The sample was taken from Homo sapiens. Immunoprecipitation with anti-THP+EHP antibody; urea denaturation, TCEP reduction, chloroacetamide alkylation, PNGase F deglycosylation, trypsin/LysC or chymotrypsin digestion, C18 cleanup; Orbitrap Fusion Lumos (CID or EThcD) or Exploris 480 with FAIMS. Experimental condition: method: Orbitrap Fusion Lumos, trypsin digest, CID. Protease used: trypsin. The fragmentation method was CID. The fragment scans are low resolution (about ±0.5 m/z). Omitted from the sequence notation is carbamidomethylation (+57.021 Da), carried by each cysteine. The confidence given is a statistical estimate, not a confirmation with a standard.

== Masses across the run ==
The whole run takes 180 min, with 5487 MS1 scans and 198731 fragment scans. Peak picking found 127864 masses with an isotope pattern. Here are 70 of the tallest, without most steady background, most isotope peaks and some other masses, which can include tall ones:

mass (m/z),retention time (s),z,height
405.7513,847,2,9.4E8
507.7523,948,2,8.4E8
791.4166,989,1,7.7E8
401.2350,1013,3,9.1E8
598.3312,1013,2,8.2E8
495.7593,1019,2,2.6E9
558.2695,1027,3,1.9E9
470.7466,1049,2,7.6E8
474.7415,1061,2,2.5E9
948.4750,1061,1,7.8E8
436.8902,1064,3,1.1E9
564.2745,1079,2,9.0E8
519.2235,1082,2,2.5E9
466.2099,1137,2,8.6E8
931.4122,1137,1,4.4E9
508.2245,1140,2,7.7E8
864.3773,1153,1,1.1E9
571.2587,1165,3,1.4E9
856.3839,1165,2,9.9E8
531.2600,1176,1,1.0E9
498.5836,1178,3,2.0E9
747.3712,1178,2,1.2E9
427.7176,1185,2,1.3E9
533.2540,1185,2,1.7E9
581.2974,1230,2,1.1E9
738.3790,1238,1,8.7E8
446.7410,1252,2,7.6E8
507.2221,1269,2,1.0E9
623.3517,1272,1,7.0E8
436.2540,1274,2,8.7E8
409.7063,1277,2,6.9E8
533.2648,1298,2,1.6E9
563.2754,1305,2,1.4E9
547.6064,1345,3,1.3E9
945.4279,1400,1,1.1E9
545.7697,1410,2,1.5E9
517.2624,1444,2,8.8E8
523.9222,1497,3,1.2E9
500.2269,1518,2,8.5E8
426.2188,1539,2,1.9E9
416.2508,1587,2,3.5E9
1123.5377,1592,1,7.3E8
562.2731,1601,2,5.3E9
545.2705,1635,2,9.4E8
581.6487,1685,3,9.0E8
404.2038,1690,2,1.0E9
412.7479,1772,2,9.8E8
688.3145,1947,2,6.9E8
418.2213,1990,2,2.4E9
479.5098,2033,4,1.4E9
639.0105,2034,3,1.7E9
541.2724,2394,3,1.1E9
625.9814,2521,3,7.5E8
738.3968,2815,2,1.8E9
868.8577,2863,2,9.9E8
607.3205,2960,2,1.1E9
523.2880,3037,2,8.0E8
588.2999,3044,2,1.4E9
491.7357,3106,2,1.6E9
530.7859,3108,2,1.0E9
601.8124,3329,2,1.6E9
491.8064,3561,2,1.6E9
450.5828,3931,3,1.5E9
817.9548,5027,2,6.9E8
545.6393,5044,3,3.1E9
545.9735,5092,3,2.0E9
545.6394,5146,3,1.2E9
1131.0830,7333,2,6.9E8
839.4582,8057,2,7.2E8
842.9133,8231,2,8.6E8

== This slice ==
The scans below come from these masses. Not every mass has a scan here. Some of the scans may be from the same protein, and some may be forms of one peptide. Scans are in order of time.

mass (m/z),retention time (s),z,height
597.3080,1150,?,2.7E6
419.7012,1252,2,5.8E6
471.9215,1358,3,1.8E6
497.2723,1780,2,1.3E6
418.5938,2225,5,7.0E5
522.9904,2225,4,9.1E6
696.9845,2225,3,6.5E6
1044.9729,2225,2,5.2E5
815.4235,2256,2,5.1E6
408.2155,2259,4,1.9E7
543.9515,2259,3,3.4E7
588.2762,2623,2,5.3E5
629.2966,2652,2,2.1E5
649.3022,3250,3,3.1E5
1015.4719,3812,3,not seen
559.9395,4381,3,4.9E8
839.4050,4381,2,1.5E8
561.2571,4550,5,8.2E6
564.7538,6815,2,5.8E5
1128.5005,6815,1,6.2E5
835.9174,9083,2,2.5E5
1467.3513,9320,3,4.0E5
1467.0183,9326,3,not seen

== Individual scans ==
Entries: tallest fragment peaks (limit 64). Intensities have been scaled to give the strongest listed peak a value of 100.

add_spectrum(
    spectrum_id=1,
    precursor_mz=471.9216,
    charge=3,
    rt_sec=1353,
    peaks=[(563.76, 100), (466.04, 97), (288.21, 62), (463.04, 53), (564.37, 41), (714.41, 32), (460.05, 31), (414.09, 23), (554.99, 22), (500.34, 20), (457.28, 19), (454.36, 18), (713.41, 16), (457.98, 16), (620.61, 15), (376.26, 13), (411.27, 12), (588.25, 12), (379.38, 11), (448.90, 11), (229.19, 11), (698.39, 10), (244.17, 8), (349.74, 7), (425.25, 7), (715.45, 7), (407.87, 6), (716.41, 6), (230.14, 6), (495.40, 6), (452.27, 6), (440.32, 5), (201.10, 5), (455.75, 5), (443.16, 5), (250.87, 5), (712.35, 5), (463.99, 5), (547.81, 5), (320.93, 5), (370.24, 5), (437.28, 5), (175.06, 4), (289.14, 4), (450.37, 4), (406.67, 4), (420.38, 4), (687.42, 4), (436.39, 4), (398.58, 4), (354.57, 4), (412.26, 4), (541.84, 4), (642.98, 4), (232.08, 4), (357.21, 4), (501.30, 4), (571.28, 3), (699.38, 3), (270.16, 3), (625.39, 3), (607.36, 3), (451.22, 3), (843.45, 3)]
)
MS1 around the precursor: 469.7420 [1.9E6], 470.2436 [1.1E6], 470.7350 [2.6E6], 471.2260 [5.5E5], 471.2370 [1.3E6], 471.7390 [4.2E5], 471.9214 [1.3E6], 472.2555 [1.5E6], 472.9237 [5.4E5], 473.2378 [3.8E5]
Annotated peaks:
  288.21 y2 or b3
  376.26 y9 3+ or b10 3+
  425.25 b4
  448.90 b8-H2O 2+
  457.98 b8 2+
  466.04 prec-H2O 3+
  495.40 y8 2+
  500.34 y4
  501.30 y4 13C
  554.99 b10-H2O 2+ or y9-H2O 2+
  563.76 b10 2+ or y9 2+
  588.25 b5
  620.61 y10 2+ or b11 2+
  698.39 y6
First choice: SSLHYKPTPDLR
Match confidence: 99%
Protein: Adhesion G-protein coupled receptor G1 (ADGRG1, Q9Y653)

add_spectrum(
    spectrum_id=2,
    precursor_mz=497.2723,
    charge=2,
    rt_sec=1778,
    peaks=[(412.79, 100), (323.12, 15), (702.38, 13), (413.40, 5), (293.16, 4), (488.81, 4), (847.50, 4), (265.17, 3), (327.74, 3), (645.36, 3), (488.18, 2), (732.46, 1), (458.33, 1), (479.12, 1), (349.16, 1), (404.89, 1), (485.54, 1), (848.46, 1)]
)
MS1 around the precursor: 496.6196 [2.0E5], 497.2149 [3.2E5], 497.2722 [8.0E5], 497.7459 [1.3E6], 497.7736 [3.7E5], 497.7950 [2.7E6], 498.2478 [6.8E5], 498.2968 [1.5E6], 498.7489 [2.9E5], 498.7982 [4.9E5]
Annotated peaks:
  323.12 b5 2+
  349.16 y3
  488.18 prec-H2O 2+
  645.36 b5
  732.46 b6
  847.50 b7
  848.46 b7 13C
First choice: RDFLLSDK
Match confidence: 90%
Protein: Adhesion G-protein coupled receptor G1 (ADGRG1, Q9Y653)

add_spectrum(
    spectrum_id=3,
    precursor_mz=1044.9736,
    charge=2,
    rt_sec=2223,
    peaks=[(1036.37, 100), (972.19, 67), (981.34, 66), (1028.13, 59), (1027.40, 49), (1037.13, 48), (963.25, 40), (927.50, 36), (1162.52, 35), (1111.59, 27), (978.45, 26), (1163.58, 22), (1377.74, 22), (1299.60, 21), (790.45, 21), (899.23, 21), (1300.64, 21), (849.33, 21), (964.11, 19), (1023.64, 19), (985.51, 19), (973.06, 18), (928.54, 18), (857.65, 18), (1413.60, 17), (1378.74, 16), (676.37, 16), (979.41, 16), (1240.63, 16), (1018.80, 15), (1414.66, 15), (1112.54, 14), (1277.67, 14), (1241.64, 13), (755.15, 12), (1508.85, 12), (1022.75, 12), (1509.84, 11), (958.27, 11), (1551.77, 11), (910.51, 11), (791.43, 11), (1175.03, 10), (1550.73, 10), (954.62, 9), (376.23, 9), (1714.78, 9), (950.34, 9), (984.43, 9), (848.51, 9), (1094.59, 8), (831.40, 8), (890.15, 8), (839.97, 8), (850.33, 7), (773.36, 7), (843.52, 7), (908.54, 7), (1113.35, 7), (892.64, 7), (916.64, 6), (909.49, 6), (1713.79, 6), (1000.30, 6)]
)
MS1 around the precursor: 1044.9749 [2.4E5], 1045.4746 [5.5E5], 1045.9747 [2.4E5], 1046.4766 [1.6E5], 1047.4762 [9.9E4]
Annotated peaks:
  376.23 y3
  676.37 y5
  755.15 y12 2+
  773.36 y6-NH3
  790.45 y6
  791.43 y6 13C
  831.40 b7-H2O
  849.33 b7
  850.33 b7 13C
  910.51 y7-NH3
  927.50 y7
  928.54 y7 13C
  972.19 b16 2+
  978.45 b8
  979.41 b8 13C
  1036.37 prec-H2O 2+
  1094.59 y9-NH3
  1111.59 y9
  1112.54 y9 13C
  1162.52 b10
  1163.58 b10 13C
  1240.63 y10
  1241.64 y10 13C
  1299.60 b11
  1300.64 b11 13C
  1377.74 y11
  1378.74 y11 13C
  1413.60 b12
  1414.66 b12 13C
  1508.85 y12
  1509.84 y12 13C
  1550.73 b13
  1551.77 b13 13C
  1713.79 b14
First choice: FSCSVMHEALHNHYTQK
Match confidence: 99%
Protein: Immunoglobulin gamma-1 heavy chain (P0DOX5) (or a close relative)

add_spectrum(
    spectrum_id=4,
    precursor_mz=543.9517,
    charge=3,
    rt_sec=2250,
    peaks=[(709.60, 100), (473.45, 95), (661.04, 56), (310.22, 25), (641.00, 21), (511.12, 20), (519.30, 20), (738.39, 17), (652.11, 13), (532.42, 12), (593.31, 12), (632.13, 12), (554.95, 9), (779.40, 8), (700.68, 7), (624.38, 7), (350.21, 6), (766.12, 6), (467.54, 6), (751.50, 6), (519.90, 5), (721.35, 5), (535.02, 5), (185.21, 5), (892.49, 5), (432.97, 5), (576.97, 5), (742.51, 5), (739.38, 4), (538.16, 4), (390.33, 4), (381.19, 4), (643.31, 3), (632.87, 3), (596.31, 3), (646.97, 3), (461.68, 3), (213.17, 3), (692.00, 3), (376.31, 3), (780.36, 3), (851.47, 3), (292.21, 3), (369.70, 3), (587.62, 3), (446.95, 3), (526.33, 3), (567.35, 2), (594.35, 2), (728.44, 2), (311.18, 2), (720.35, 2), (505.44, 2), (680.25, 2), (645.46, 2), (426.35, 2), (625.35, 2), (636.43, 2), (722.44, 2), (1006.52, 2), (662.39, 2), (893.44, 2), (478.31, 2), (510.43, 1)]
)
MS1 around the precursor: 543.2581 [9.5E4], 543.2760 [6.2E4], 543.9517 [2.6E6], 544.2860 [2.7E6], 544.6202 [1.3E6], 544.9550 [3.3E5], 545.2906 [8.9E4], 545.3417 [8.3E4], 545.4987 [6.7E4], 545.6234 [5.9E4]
Annotated peaks:
  185.21 a2
  213.17 b2
  292.21 y2-H2O
  310.22 y2
  350.21 b3
  369.70 y6 2+
  390.33 b6 2+
  446.95 b7 2+
  473.45 y11 3+
  478.31 b4
  511.12 y12 3+ or y8-NH3 2+
  519.30 y8 2+
  532.42 b9 2+
  567.35 y4
  576.97 y9 2+
  593.31 b5
  594.35 b5 13C
  596.31 b10 2+
  624.38 y5
  625.35 y5 13C
  632.13 y10-H2O 2+ or y10-NH3 2+
  641.00 y10 2+
  652.11 b11-H2O 2+
  661.04 b11 2+
  709.60 y11 2+
  720.35 y6-H2O
  721.35 y6-NH3
  722.44 y6-NH3 13C
  738.39 y6
  739.38 y6 13C
  742.51 b12 2+
  766.12 y12 2+
  779.40 b6
  780.36 b6 13C
  851.47 y7
  892.49 b7
  893.44 b7 13C
  1006.52 b8
First choice: VLHQDWLNGKEYK
Match confidence: 99%
Protein: Immunoglobulin gamma-1 heavy chain (P0DOX5) (or a close relative)

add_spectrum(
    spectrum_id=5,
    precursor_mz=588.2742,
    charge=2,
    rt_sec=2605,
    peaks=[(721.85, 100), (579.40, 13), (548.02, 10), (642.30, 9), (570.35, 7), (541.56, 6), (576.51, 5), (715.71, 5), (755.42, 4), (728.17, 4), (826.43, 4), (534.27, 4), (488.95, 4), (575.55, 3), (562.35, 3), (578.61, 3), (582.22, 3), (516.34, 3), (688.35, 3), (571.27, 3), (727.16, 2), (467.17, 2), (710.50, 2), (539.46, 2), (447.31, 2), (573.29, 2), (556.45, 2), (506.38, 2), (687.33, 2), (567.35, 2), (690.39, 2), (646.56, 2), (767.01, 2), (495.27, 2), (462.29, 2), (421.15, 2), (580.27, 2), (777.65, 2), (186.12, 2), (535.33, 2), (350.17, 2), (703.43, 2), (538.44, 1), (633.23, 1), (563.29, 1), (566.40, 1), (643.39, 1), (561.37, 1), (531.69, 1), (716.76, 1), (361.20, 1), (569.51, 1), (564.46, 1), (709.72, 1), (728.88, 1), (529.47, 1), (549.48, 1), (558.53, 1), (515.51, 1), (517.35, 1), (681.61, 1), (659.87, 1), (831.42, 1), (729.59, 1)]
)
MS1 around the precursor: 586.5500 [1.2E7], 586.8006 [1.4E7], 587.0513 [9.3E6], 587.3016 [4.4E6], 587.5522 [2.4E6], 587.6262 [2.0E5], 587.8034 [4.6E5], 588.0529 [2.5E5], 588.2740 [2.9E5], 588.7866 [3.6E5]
Annotated peaks:
  516.34 b5-H2O
  517.35 b5-H2O 13C
  534.27 b5
  535.33 b5 13C
  579.40 prec-H2O 2+
  642.30 y5
  643.39 y5 13C
  755.42 y6
  826.43 y7
First choice: YGEALFM[+15.9949]NSK
Match confidence: 90%
Protein: Thyrotropin-releasing hormone-degrading ectoenzyme (TRHDE, Q9UKU6)

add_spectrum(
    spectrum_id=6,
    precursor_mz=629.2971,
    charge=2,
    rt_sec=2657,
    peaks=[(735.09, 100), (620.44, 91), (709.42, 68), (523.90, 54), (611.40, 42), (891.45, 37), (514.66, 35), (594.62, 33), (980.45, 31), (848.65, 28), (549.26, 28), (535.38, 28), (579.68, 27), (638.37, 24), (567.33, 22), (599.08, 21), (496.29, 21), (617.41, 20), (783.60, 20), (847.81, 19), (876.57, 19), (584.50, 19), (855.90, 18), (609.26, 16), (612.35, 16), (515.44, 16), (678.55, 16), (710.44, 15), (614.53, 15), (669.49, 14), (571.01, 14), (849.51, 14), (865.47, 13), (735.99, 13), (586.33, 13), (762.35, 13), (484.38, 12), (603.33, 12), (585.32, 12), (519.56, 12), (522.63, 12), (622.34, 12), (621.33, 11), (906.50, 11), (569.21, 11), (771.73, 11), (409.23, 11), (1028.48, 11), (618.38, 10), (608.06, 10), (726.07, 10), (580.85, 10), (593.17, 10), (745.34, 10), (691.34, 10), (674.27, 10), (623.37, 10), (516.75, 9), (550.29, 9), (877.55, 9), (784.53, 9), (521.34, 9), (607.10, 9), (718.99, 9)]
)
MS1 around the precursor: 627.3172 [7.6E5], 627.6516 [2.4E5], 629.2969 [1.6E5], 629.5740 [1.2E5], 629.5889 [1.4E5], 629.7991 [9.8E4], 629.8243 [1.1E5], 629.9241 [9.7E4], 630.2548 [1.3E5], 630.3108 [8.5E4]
Annotated peaks:
  409.23 y3
  496.29 y4
  549.26 b5
  567.33 y5
  620.44 prec-H2O 2+
  638.37 y6
  674.27 b7-NH3
  691.34 b7
  709.42 y7
  710.44 y7 13C
  745.34 b8-NH3
  762.35 b8
  865.47 y9
  980.45 y10
First choice: NYDGVAAASFSR
Match confidence: 99%
Protein: Thyrotropin-releasing hormone-degrading ectoenzyme (TRHDE, Q9UKU6)

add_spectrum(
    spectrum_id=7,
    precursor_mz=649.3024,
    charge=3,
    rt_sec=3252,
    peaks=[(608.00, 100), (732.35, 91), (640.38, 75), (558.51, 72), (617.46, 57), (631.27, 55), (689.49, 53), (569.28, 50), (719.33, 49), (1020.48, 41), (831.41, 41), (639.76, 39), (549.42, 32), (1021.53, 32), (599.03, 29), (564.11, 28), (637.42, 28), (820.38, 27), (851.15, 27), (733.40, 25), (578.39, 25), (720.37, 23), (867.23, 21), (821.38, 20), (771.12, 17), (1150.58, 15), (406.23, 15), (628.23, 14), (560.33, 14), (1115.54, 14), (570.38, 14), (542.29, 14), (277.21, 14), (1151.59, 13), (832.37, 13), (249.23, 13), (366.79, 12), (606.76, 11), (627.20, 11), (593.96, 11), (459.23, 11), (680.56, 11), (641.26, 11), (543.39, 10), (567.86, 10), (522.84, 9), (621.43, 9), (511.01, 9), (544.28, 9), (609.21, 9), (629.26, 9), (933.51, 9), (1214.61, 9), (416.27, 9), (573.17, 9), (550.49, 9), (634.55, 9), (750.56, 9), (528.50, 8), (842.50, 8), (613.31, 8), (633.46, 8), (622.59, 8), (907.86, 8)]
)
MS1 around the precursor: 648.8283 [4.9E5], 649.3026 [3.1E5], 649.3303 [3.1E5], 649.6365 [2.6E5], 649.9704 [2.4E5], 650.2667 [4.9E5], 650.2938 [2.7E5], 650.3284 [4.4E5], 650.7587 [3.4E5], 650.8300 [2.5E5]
Annotated peaks:
  366.79 y5 2+
  406.23 y3
  416.27 y6 2+
  522.84 b9 2+
  549.42 b10-H2O 2+
  558.51 b10 2+
  567.86 y14 3+
  569.28 y4
  570.38 y4 13C
  599.03 b11-H2O 2+
  608.00 b11 2+
  680.56 b12-H2O 2+
  689.49 b12 2+
  732.35 y5
  733.40 y5 13C
  771.12 b13 2+
  831.41 y6
  832.37 y6 13C
  851.15 y14 2+ or b14 2+
  907.86 y15 2+
  1115.54 b10
  1214.61 b11
First choice: MNSLRPEDTAVYYCAR
Match confidence: 99%
Protein: Immunoglobulin gamma-1 heavy chain (P0DOX5)

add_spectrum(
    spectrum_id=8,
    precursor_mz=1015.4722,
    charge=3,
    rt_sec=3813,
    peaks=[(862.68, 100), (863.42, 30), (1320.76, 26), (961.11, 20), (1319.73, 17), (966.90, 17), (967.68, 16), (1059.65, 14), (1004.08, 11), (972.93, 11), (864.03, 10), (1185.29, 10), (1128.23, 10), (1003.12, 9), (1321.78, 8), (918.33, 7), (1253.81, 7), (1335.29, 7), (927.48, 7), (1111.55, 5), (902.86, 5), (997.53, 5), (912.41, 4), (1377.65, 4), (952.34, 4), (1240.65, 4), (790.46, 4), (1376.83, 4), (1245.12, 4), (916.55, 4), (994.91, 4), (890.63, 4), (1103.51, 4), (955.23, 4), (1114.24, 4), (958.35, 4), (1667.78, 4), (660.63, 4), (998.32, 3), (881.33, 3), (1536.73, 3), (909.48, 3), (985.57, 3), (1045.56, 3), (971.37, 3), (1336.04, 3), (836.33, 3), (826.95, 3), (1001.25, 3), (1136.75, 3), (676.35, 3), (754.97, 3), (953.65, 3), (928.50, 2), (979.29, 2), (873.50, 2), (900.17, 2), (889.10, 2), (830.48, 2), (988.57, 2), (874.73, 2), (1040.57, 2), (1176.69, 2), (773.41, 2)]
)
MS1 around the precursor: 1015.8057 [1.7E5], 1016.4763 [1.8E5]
Compared with scan 3, this peptide measures about 955.46 Da heavier. Shared peaks include that scan's y5, y6, y7, y9, y10, y11 and y12 2+.
Annotated peaks:
  676.35 y5
  754.97 y12 2+
  790.46 y6
  902.86 b15 2+
  909.48 y7-H2O
  927.48 y7
  928.50 y7 13C
  966.90 b24 3+
  1003.12 b17 2+
  1040.57 y8
  1059.65 b18 2+
  1103.51 b9
  1111.55 y9
  1128.23 b19 2+
  1185.29 b20 2+
  1240.65 y10
  1335.29 b22 2+
  1377.65 y11
  1536.73 b13
  1667.78 b14
First choice: SRWQQGNVFSCSVMHEALHNHYTQK
Match confidence: 90%
Protein: Immunoglobulin gamma-1 heavy chain (P0DOX5) (or a close relative)

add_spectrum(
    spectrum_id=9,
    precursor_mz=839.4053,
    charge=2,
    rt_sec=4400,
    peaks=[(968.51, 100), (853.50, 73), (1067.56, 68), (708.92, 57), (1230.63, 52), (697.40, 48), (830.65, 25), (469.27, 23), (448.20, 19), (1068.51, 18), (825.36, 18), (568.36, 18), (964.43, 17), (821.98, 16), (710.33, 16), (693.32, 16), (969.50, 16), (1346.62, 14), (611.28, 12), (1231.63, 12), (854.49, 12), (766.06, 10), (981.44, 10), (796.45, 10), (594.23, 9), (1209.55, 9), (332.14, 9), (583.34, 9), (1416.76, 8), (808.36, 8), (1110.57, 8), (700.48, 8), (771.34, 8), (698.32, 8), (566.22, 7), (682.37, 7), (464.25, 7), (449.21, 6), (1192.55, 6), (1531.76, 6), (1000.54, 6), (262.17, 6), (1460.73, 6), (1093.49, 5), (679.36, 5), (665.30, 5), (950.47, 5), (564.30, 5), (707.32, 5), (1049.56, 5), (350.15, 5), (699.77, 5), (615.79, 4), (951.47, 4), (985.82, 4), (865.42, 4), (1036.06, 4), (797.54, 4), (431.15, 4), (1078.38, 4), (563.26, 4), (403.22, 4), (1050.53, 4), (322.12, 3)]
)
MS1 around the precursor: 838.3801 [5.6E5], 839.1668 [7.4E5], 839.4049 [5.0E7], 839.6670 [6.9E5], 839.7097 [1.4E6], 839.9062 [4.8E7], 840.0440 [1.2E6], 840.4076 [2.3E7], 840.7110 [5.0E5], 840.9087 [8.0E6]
Annotated peaks:
  262.17 b2
  332.14 y3
  431.15 b3-NH3
  448.20 b3
  449.21 b3 13C
  469.27 y4
  568.36 y5
  583.34 a4
  594.23 b4-NH3
  611.28 b4
  615.79 y11 2+
  679.36 y6-H2O
  682.37 a5
  693.32 b5-NH3
  697.40 y6
  698.32 y6 13C
  708.92 y12 2+
  710.33 b5
  766.06 y13 2+
  796.45 y7
  797.54 y7 13C
  808.36 b6-NH3
  825.36 b6
  830.65 prec-H2O 2+
  853.50 y8
  854.49 y8 13C
  865.42 b7-NH3
  950.47 y9-H2O
  964.43 b8-NH3
  968.51 y9
  969.50 y9 13C
  981.44 b8
  1049.56 y10-H2O
  1067.56 y10
  1068.51 y10 13C
  1093.49 b9-NH3
  1110.57 b9
  1192.55 b10-NH3
  1209.55 b10
  1230.63 y11
  1231.63 y11 13C
  1346.62 b11
  1416.76 y12
  1460.73 b12
  1531.76 b13
First choice: FNWYVDGVEVHNAK
Match confidence: 99%
Protein: Immunoglobulin gamma-1 heavy chain (P0DOX5) (or a close relative)

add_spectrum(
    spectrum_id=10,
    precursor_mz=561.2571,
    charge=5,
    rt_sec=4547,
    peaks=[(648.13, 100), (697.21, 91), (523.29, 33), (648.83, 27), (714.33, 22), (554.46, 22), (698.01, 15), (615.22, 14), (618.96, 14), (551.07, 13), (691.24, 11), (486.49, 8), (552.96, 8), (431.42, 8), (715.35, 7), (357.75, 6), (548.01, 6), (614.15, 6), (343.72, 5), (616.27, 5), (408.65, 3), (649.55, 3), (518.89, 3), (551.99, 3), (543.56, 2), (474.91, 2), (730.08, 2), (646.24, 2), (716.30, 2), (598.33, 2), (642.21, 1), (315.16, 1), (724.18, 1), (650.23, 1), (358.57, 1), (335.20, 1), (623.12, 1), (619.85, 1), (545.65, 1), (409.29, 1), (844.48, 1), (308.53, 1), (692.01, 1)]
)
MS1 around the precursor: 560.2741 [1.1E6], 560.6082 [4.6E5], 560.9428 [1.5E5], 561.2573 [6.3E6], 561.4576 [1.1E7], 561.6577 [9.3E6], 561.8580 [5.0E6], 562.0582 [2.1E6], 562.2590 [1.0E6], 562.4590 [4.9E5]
Annotated peaks:
  615.22 b5
  616.27 b5 13C
  618.96 y15 3+
  648.13 b11 2+ or y16 3+
  697.21 y17 3+ or b6-NH3
  714.33 b6
  715.35 b6 13C
  730.08 y18 3+
First choice: WQQGN[+0.9840]VFSCSVMHEALHNHYTQK
Match confidence: 35%
Other candidates: WQQ[+0.9840]GNVFSCSVMHEALHNHYTQK [15%]; WQ[+0.9840]QGNVFSCSVMHEALHNHYTQK [5%]; another sequence or form [45%]
Protein: Immunoglobulin gamma-1 heavy chain (P0DOX5) (or a close relative), if the peptide is right

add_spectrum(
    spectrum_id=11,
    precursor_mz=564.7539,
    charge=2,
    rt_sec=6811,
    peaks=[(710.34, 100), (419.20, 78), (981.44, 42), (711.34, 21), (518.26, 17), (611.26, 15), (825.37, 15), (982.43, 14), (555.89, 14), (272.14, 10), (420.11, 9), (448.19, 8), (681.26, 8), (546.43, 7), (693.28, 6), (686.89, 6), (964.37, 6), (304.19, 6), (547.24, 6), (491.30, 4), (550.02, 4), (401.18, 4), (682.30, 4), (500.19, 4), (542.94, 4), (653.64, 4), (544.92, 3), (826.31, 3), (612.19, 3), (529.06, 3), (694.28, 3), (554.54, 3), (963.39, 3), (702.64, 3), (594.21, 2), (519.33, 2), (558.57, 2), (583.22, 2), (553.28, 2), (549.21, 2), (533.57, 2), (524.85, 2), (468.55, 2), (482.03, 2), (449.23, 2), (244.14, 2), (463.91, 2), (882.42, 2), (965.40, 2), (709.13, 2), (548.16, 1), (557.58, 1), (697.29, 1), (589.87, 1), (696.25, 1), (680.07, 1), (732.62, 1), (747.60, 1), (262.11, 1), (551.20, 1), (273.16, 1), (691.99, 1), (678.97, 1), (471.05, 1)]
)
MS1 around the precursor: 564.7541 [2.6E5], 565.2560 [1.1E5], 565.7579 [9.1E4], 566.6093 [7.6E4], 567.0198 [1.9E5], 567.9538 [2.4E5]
Compared with scan 9, the neutral mass is about 549.30 Da lighter. The peaks in common include scan 9's b3, b4, b5 and b6. Moved by the same mass: that scan's y8 to 304.19 (y3 here), y9 to 419.20 (y4 here), y10 to 518.26 (y5 here), y11 to 681.26 (y6 here).
Annotated peaks:
  304.19 y3
  401.18 y4-H2O
  419.20 y4
  420.11 y4 13C
  448.19 b3
  449.23 b3 13C
  500.19 y5-H2O
  518.26 y5
  519.33 y5 13C
  555.89 prec-H2O 2+
  594.21 b4-NH3
  611.26 b4
  612.19 b4 13C
  681.26 y6
  693.28 b5-NH3
  694.28 b5-NH3 13C
  710.34 b5
  711.34 b5 13C
  825.37 b6
  826.31 b6 13C
  981.44 y8
  982.43 y8 13C
First choice: FNWYVDGVE
Match confidence: 85%
Other candidates: NFWYVDGVE [15%]
Protein: Immunoglobulin gamma-1 heavy chain (P0DOX5) (or a close relative)

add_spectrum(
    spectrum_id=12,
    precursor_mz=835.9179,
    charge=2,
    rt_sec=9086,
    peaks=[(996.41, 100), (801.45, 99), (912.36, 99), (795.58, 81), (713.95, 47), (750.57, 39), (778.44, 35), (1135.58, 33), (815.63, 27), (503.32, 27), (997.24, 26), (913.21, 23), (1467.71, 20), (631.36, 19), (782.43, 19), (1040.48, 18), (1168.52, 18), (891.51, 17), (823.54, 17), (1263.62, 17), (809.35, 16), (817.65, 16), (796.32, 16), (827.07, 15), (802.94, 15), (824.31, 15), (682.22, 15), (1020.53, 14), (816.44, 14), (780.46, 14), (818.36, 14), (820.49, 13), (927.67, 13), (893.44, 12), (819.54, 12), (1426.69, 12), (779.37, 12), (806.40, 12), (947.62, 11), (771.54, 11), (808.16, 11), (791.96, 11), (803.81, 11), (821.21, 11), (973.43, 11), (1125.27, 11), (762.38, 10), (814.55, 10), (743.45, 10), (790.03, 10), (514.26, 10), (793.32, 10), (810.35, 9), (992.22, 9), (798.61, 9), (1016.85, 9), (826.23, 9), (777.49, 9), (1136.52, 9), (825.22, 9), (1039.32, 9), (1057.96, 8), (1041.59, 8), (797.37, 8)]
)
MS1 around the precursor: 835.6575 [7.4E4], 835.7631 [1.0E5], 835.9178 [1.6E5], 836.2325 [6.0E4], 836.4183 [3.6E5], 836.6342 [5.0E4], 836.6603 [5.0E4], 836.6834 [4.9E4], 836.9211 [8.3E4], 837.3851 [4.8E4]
Annotated peaks:
  503.32 y4
  631.36 y5
  713.95 y11 2+
  762.38 b6-H2O
  778.44 y6
  779.37 y6 13C
  780.46 b6
  827.07 prec-H2O 2+
  891.51 y7
  893.44 b7
  1020.53 y8
  1040.48 b8
  1041.59 b8 13C
  1135.58 y9
  1136.52 y9 13C
  1168.52 b9
  1263.62 y10
  1426.69 y11
  1467.71 b11
First choice: MLYQDELFQWLGK
Match confidence: 99%
Protein: Thyrotropin-releasing hormone-degrading ectoenzyme (TRHDE, Q9UKU6)

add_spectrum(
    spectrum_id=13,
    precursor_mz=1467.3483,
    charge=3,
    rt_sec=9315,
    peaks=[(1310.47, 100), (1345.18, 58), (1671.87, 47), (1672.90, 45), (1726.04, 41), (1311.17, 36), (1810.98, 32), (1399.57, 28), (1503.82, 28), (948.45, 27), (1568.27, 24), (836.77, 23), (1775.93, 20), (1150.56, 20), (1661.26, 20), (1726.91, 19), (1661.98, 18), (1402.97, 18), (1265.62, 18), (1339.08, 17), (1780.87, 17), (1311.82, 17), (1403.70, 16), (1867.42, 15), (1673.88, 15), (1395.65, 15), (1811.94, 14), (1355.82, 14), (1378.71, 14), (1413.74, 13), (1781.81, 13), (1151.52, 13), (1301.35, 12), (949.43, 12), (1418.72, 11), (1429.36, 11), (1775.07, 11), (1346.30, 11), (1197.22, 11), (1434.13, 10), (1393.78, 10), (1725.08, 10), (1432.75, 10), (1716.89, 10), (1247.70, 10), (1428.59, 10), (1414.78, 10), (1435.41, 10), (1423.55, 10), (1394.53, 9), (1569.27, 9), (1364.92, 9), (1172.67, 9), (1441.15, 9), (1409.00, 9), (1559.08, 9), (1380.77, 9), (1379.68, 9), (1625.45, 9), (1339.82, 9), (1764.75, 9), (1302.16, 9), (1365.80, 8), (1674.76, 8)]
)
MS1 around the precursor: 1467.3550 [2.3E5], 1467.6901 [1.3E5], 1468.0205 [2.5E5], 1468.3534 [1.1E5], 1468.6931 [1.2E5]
Annotated peaks:
  948.45 y8
  949.43 y8 13C
  1150.56 y10
  1151.52 y10 13C
  1197.22 y21 2+
  1265.62 y11 or b11
  1310.47 y23 2+
  1345.18 y36 3+
  1378.71 y12
  1379.68 y12 13C
  1402.97 y25 2+
  1413.74 b25 2+
  1503.82 y27 2+
  1568.27 y28 2+ or b28 2+
  1661.26 y29 2+
  1671.87 y15
  1672.90 y15 13C
  1726.04 y30 2+
  1764.75 b16-NH3
  1810.98 y32 2+
  1867.42 y33 2+
First choice: GFYPSDIAVEWESN[+0.9840]GQPENNYKTTPPVLDSDGSFFLYSK
Match confidence: 70%
Other candidates: GFYPSDIAVEWESNGQPENN[+0.9840]YKTTPPVLDSDGSFFLYSK [5%]; GFYPSDIAVEWESNGQ[+0.9840]PENNYKTTPPVLDSDGSFFLYSK [5%]; GFYPSDIAVEWESNGQPEN[+0.9840]NYKTTPPVLDSDGSFFLYSK [5%]
Protein: Immunoglobulin gamma-1 heavy chain (P0DOX5) (or a close relative)

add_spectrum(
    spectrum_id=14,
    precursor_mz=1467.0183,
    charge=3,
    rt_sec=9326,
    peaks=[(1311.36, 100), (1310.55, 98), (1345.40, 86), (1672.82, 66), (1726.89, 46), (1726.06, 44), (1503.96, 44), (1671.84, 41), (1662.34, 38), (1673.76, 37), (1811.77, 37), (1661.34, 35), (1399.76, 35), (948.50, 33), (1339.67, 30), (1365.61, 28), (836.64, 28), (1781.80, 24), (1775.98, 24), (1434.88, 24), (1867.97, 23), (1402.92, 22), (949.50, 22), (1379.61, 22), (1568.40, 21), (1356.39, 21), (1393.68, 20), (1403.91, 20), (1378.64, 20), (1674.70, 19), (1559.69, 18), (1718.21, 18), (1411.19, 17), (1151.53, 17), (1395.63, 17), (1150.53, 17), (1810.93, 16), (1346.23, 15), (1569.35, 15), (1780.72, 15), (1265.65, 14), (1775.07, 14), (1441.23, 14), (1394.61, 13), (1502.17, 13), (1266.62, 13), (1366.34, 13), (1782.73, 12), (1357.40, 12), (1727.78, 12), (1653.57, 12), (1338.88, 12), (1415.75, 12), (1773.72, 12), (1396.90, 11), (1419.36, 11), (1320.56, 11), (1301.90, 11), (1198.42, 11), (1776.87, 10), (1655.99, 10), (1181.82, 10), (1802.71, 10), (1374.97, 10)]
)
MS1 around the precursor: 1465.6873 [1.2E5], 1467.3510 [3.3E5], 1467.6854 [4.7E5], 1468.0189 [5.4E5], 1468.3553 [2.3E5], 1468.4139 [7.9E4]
Annotated peaks:
  836.64 y15 2+
  948.50 y8
  949.50 y8 13C
  1150.53 y10
  1265.65 y11 or b11
  1310.55 y23 2+
  1378.64 y12
  1402.92 y25 2+
  1502.17 b27-H2O 2+
  1671.84 y15
  1775.07 y31 2+
  1780.72 b16
First choice: GFYPSDIAVEWESNGQPENNYKTTPPVLDSDGSFFLYSK
Match confidence: 60%
Other candidates: another sequence or form [40%]
Protein: Immunoglobulin gamma-1 heavy chain (P0DOX5) (or a close relative), if the peptide is right

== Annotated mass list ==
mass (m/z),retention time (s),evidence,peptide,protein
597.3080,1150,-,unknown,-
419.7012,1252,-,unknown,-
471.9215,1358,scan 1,SSLHYKPTPDLR,ADGRG1
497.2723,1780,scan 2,RDFLLSDK,ADGRG1
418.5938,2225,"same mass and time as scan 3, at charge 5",FSCSVMHEALHNHYTQK,Immunoglobulin gamma-1 heavy chain (P0DOX5) (or a close relative)
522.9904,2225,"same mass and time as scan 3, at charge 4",FSCSVMHEALHNHYTQK,Immunoglobulin gamma-1 heavy chain (P0DOX5) (or a close relative)
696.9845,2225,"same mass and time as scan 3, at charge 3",FSCSVMHEALHNHYTQK,Immunoglobulin gamma-1 heavy chain (P0DOX5) (or a close relative)
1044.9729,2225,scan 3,FSCSVMHEALHNHYTQK,Immunoglobulin gamma-1 heavy chain (P0DOX5) (or a close relative)
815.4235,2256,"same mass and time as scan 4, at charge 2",VLHQDWLNGKEYK,Immunoglobulin gamma-1 heavy chain (P0DOX5) (or a close relative)
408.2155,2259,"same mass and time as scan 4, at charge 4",VLHQDWLNGKEYK,Immunoglobulin gamma-1 heavy chain (P0DOX5) (or a close relative)
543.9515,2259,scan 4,VLHQDWLNGKEYK,Immunoglobulin gamma-1 heavy chain (P0DOX5) (or a close relative)
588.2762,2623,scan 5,YGEALFM[+15.9949]NSK,TRHDE
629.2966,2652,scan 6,NYDGVAAASFSR,TRHDE
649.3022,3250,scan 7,MNSLRPEDTAVYYCAR,Immunoglobulin gamma-1 heavy chain (P0DOX5)
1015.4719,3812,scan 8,SRWQQGNVFSCSVMHEALHNHYTQK,Immunoglobulin gamma-1 heavy chain (P0DOX5) (or a close relative)
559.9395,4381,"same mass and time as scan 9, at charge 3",FNWYVDGVEVHNAK,Immunoglobulin gamma-1 heavy chain (P0DOX5) (or a close relative)
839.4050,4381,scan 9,FNWYVDGVEVHNAK,Immunoglobulin gamma-1 heavy chain (P0DOX5) (or a close relative)
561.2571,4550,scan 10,WQQGN[+0.9840]VFSCSVMHEALHNHYTQK (only a guess),"Immunoglobulin gamma-1 heavy chain (P0DOX5) (or a close relative), if the peptide is right"
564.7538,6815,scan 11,FNWYVDGVE,Immunoglobulin gamma-1 heavy chain (P0DOX5) (or a close relative)
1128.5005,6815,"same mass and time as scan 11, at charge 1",FNWYVDGVE,Immunoglobulin gamma-1 heavy chain (P0DOX5) (or a close relative)
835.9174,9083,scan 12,MLYQDELFQWLGK,TRHDE
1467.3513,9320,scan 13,GFYPSDIAVEWESN[+0.9840]GQPENNYKTTPPVLDSDGSFFLYSK (site uncertain),Immunoglobulin gamma-1 heavy chain (P0DOX5) (or a close relative)
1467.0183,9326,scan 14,GFYPSDIAVEWESNGQPENNYKTTPPVLDSDGSFFLYSK (uncertain),"Immunoglobulin gamma-1 heavy chain (P0DOX5) (or a close relative), if the peptide is right"

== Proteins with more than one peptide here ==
- Scans 1 and 2: 2 peptides of Adhesion G-protein coupled receptor G1 (ADGRG1, Q9Y653). These scans cover residues 44-55 and 108-115 of its 693 residues.
- Scans 3, 4, 7, 8, 9, 11 and 13: 7 peptides of Immunoglobulin gamma-1 heavy chain (P0DOX5). These scans cover residues 83-98, 277-290, 310-322, 373-411 and 417-441 of its 449 residues. 6 of the peptides could also come from a close relative. Scans 10 and 14 may belong here too.
- Scans 5, 6 and 12: 3 peptides of Thyrotropin-releasing hormone-degrading ectoenzyme (TRHDE, Q9UKU6). These scans cover residues 996-1005, 1029-1040 and 1053-1065 of its 1069 residues.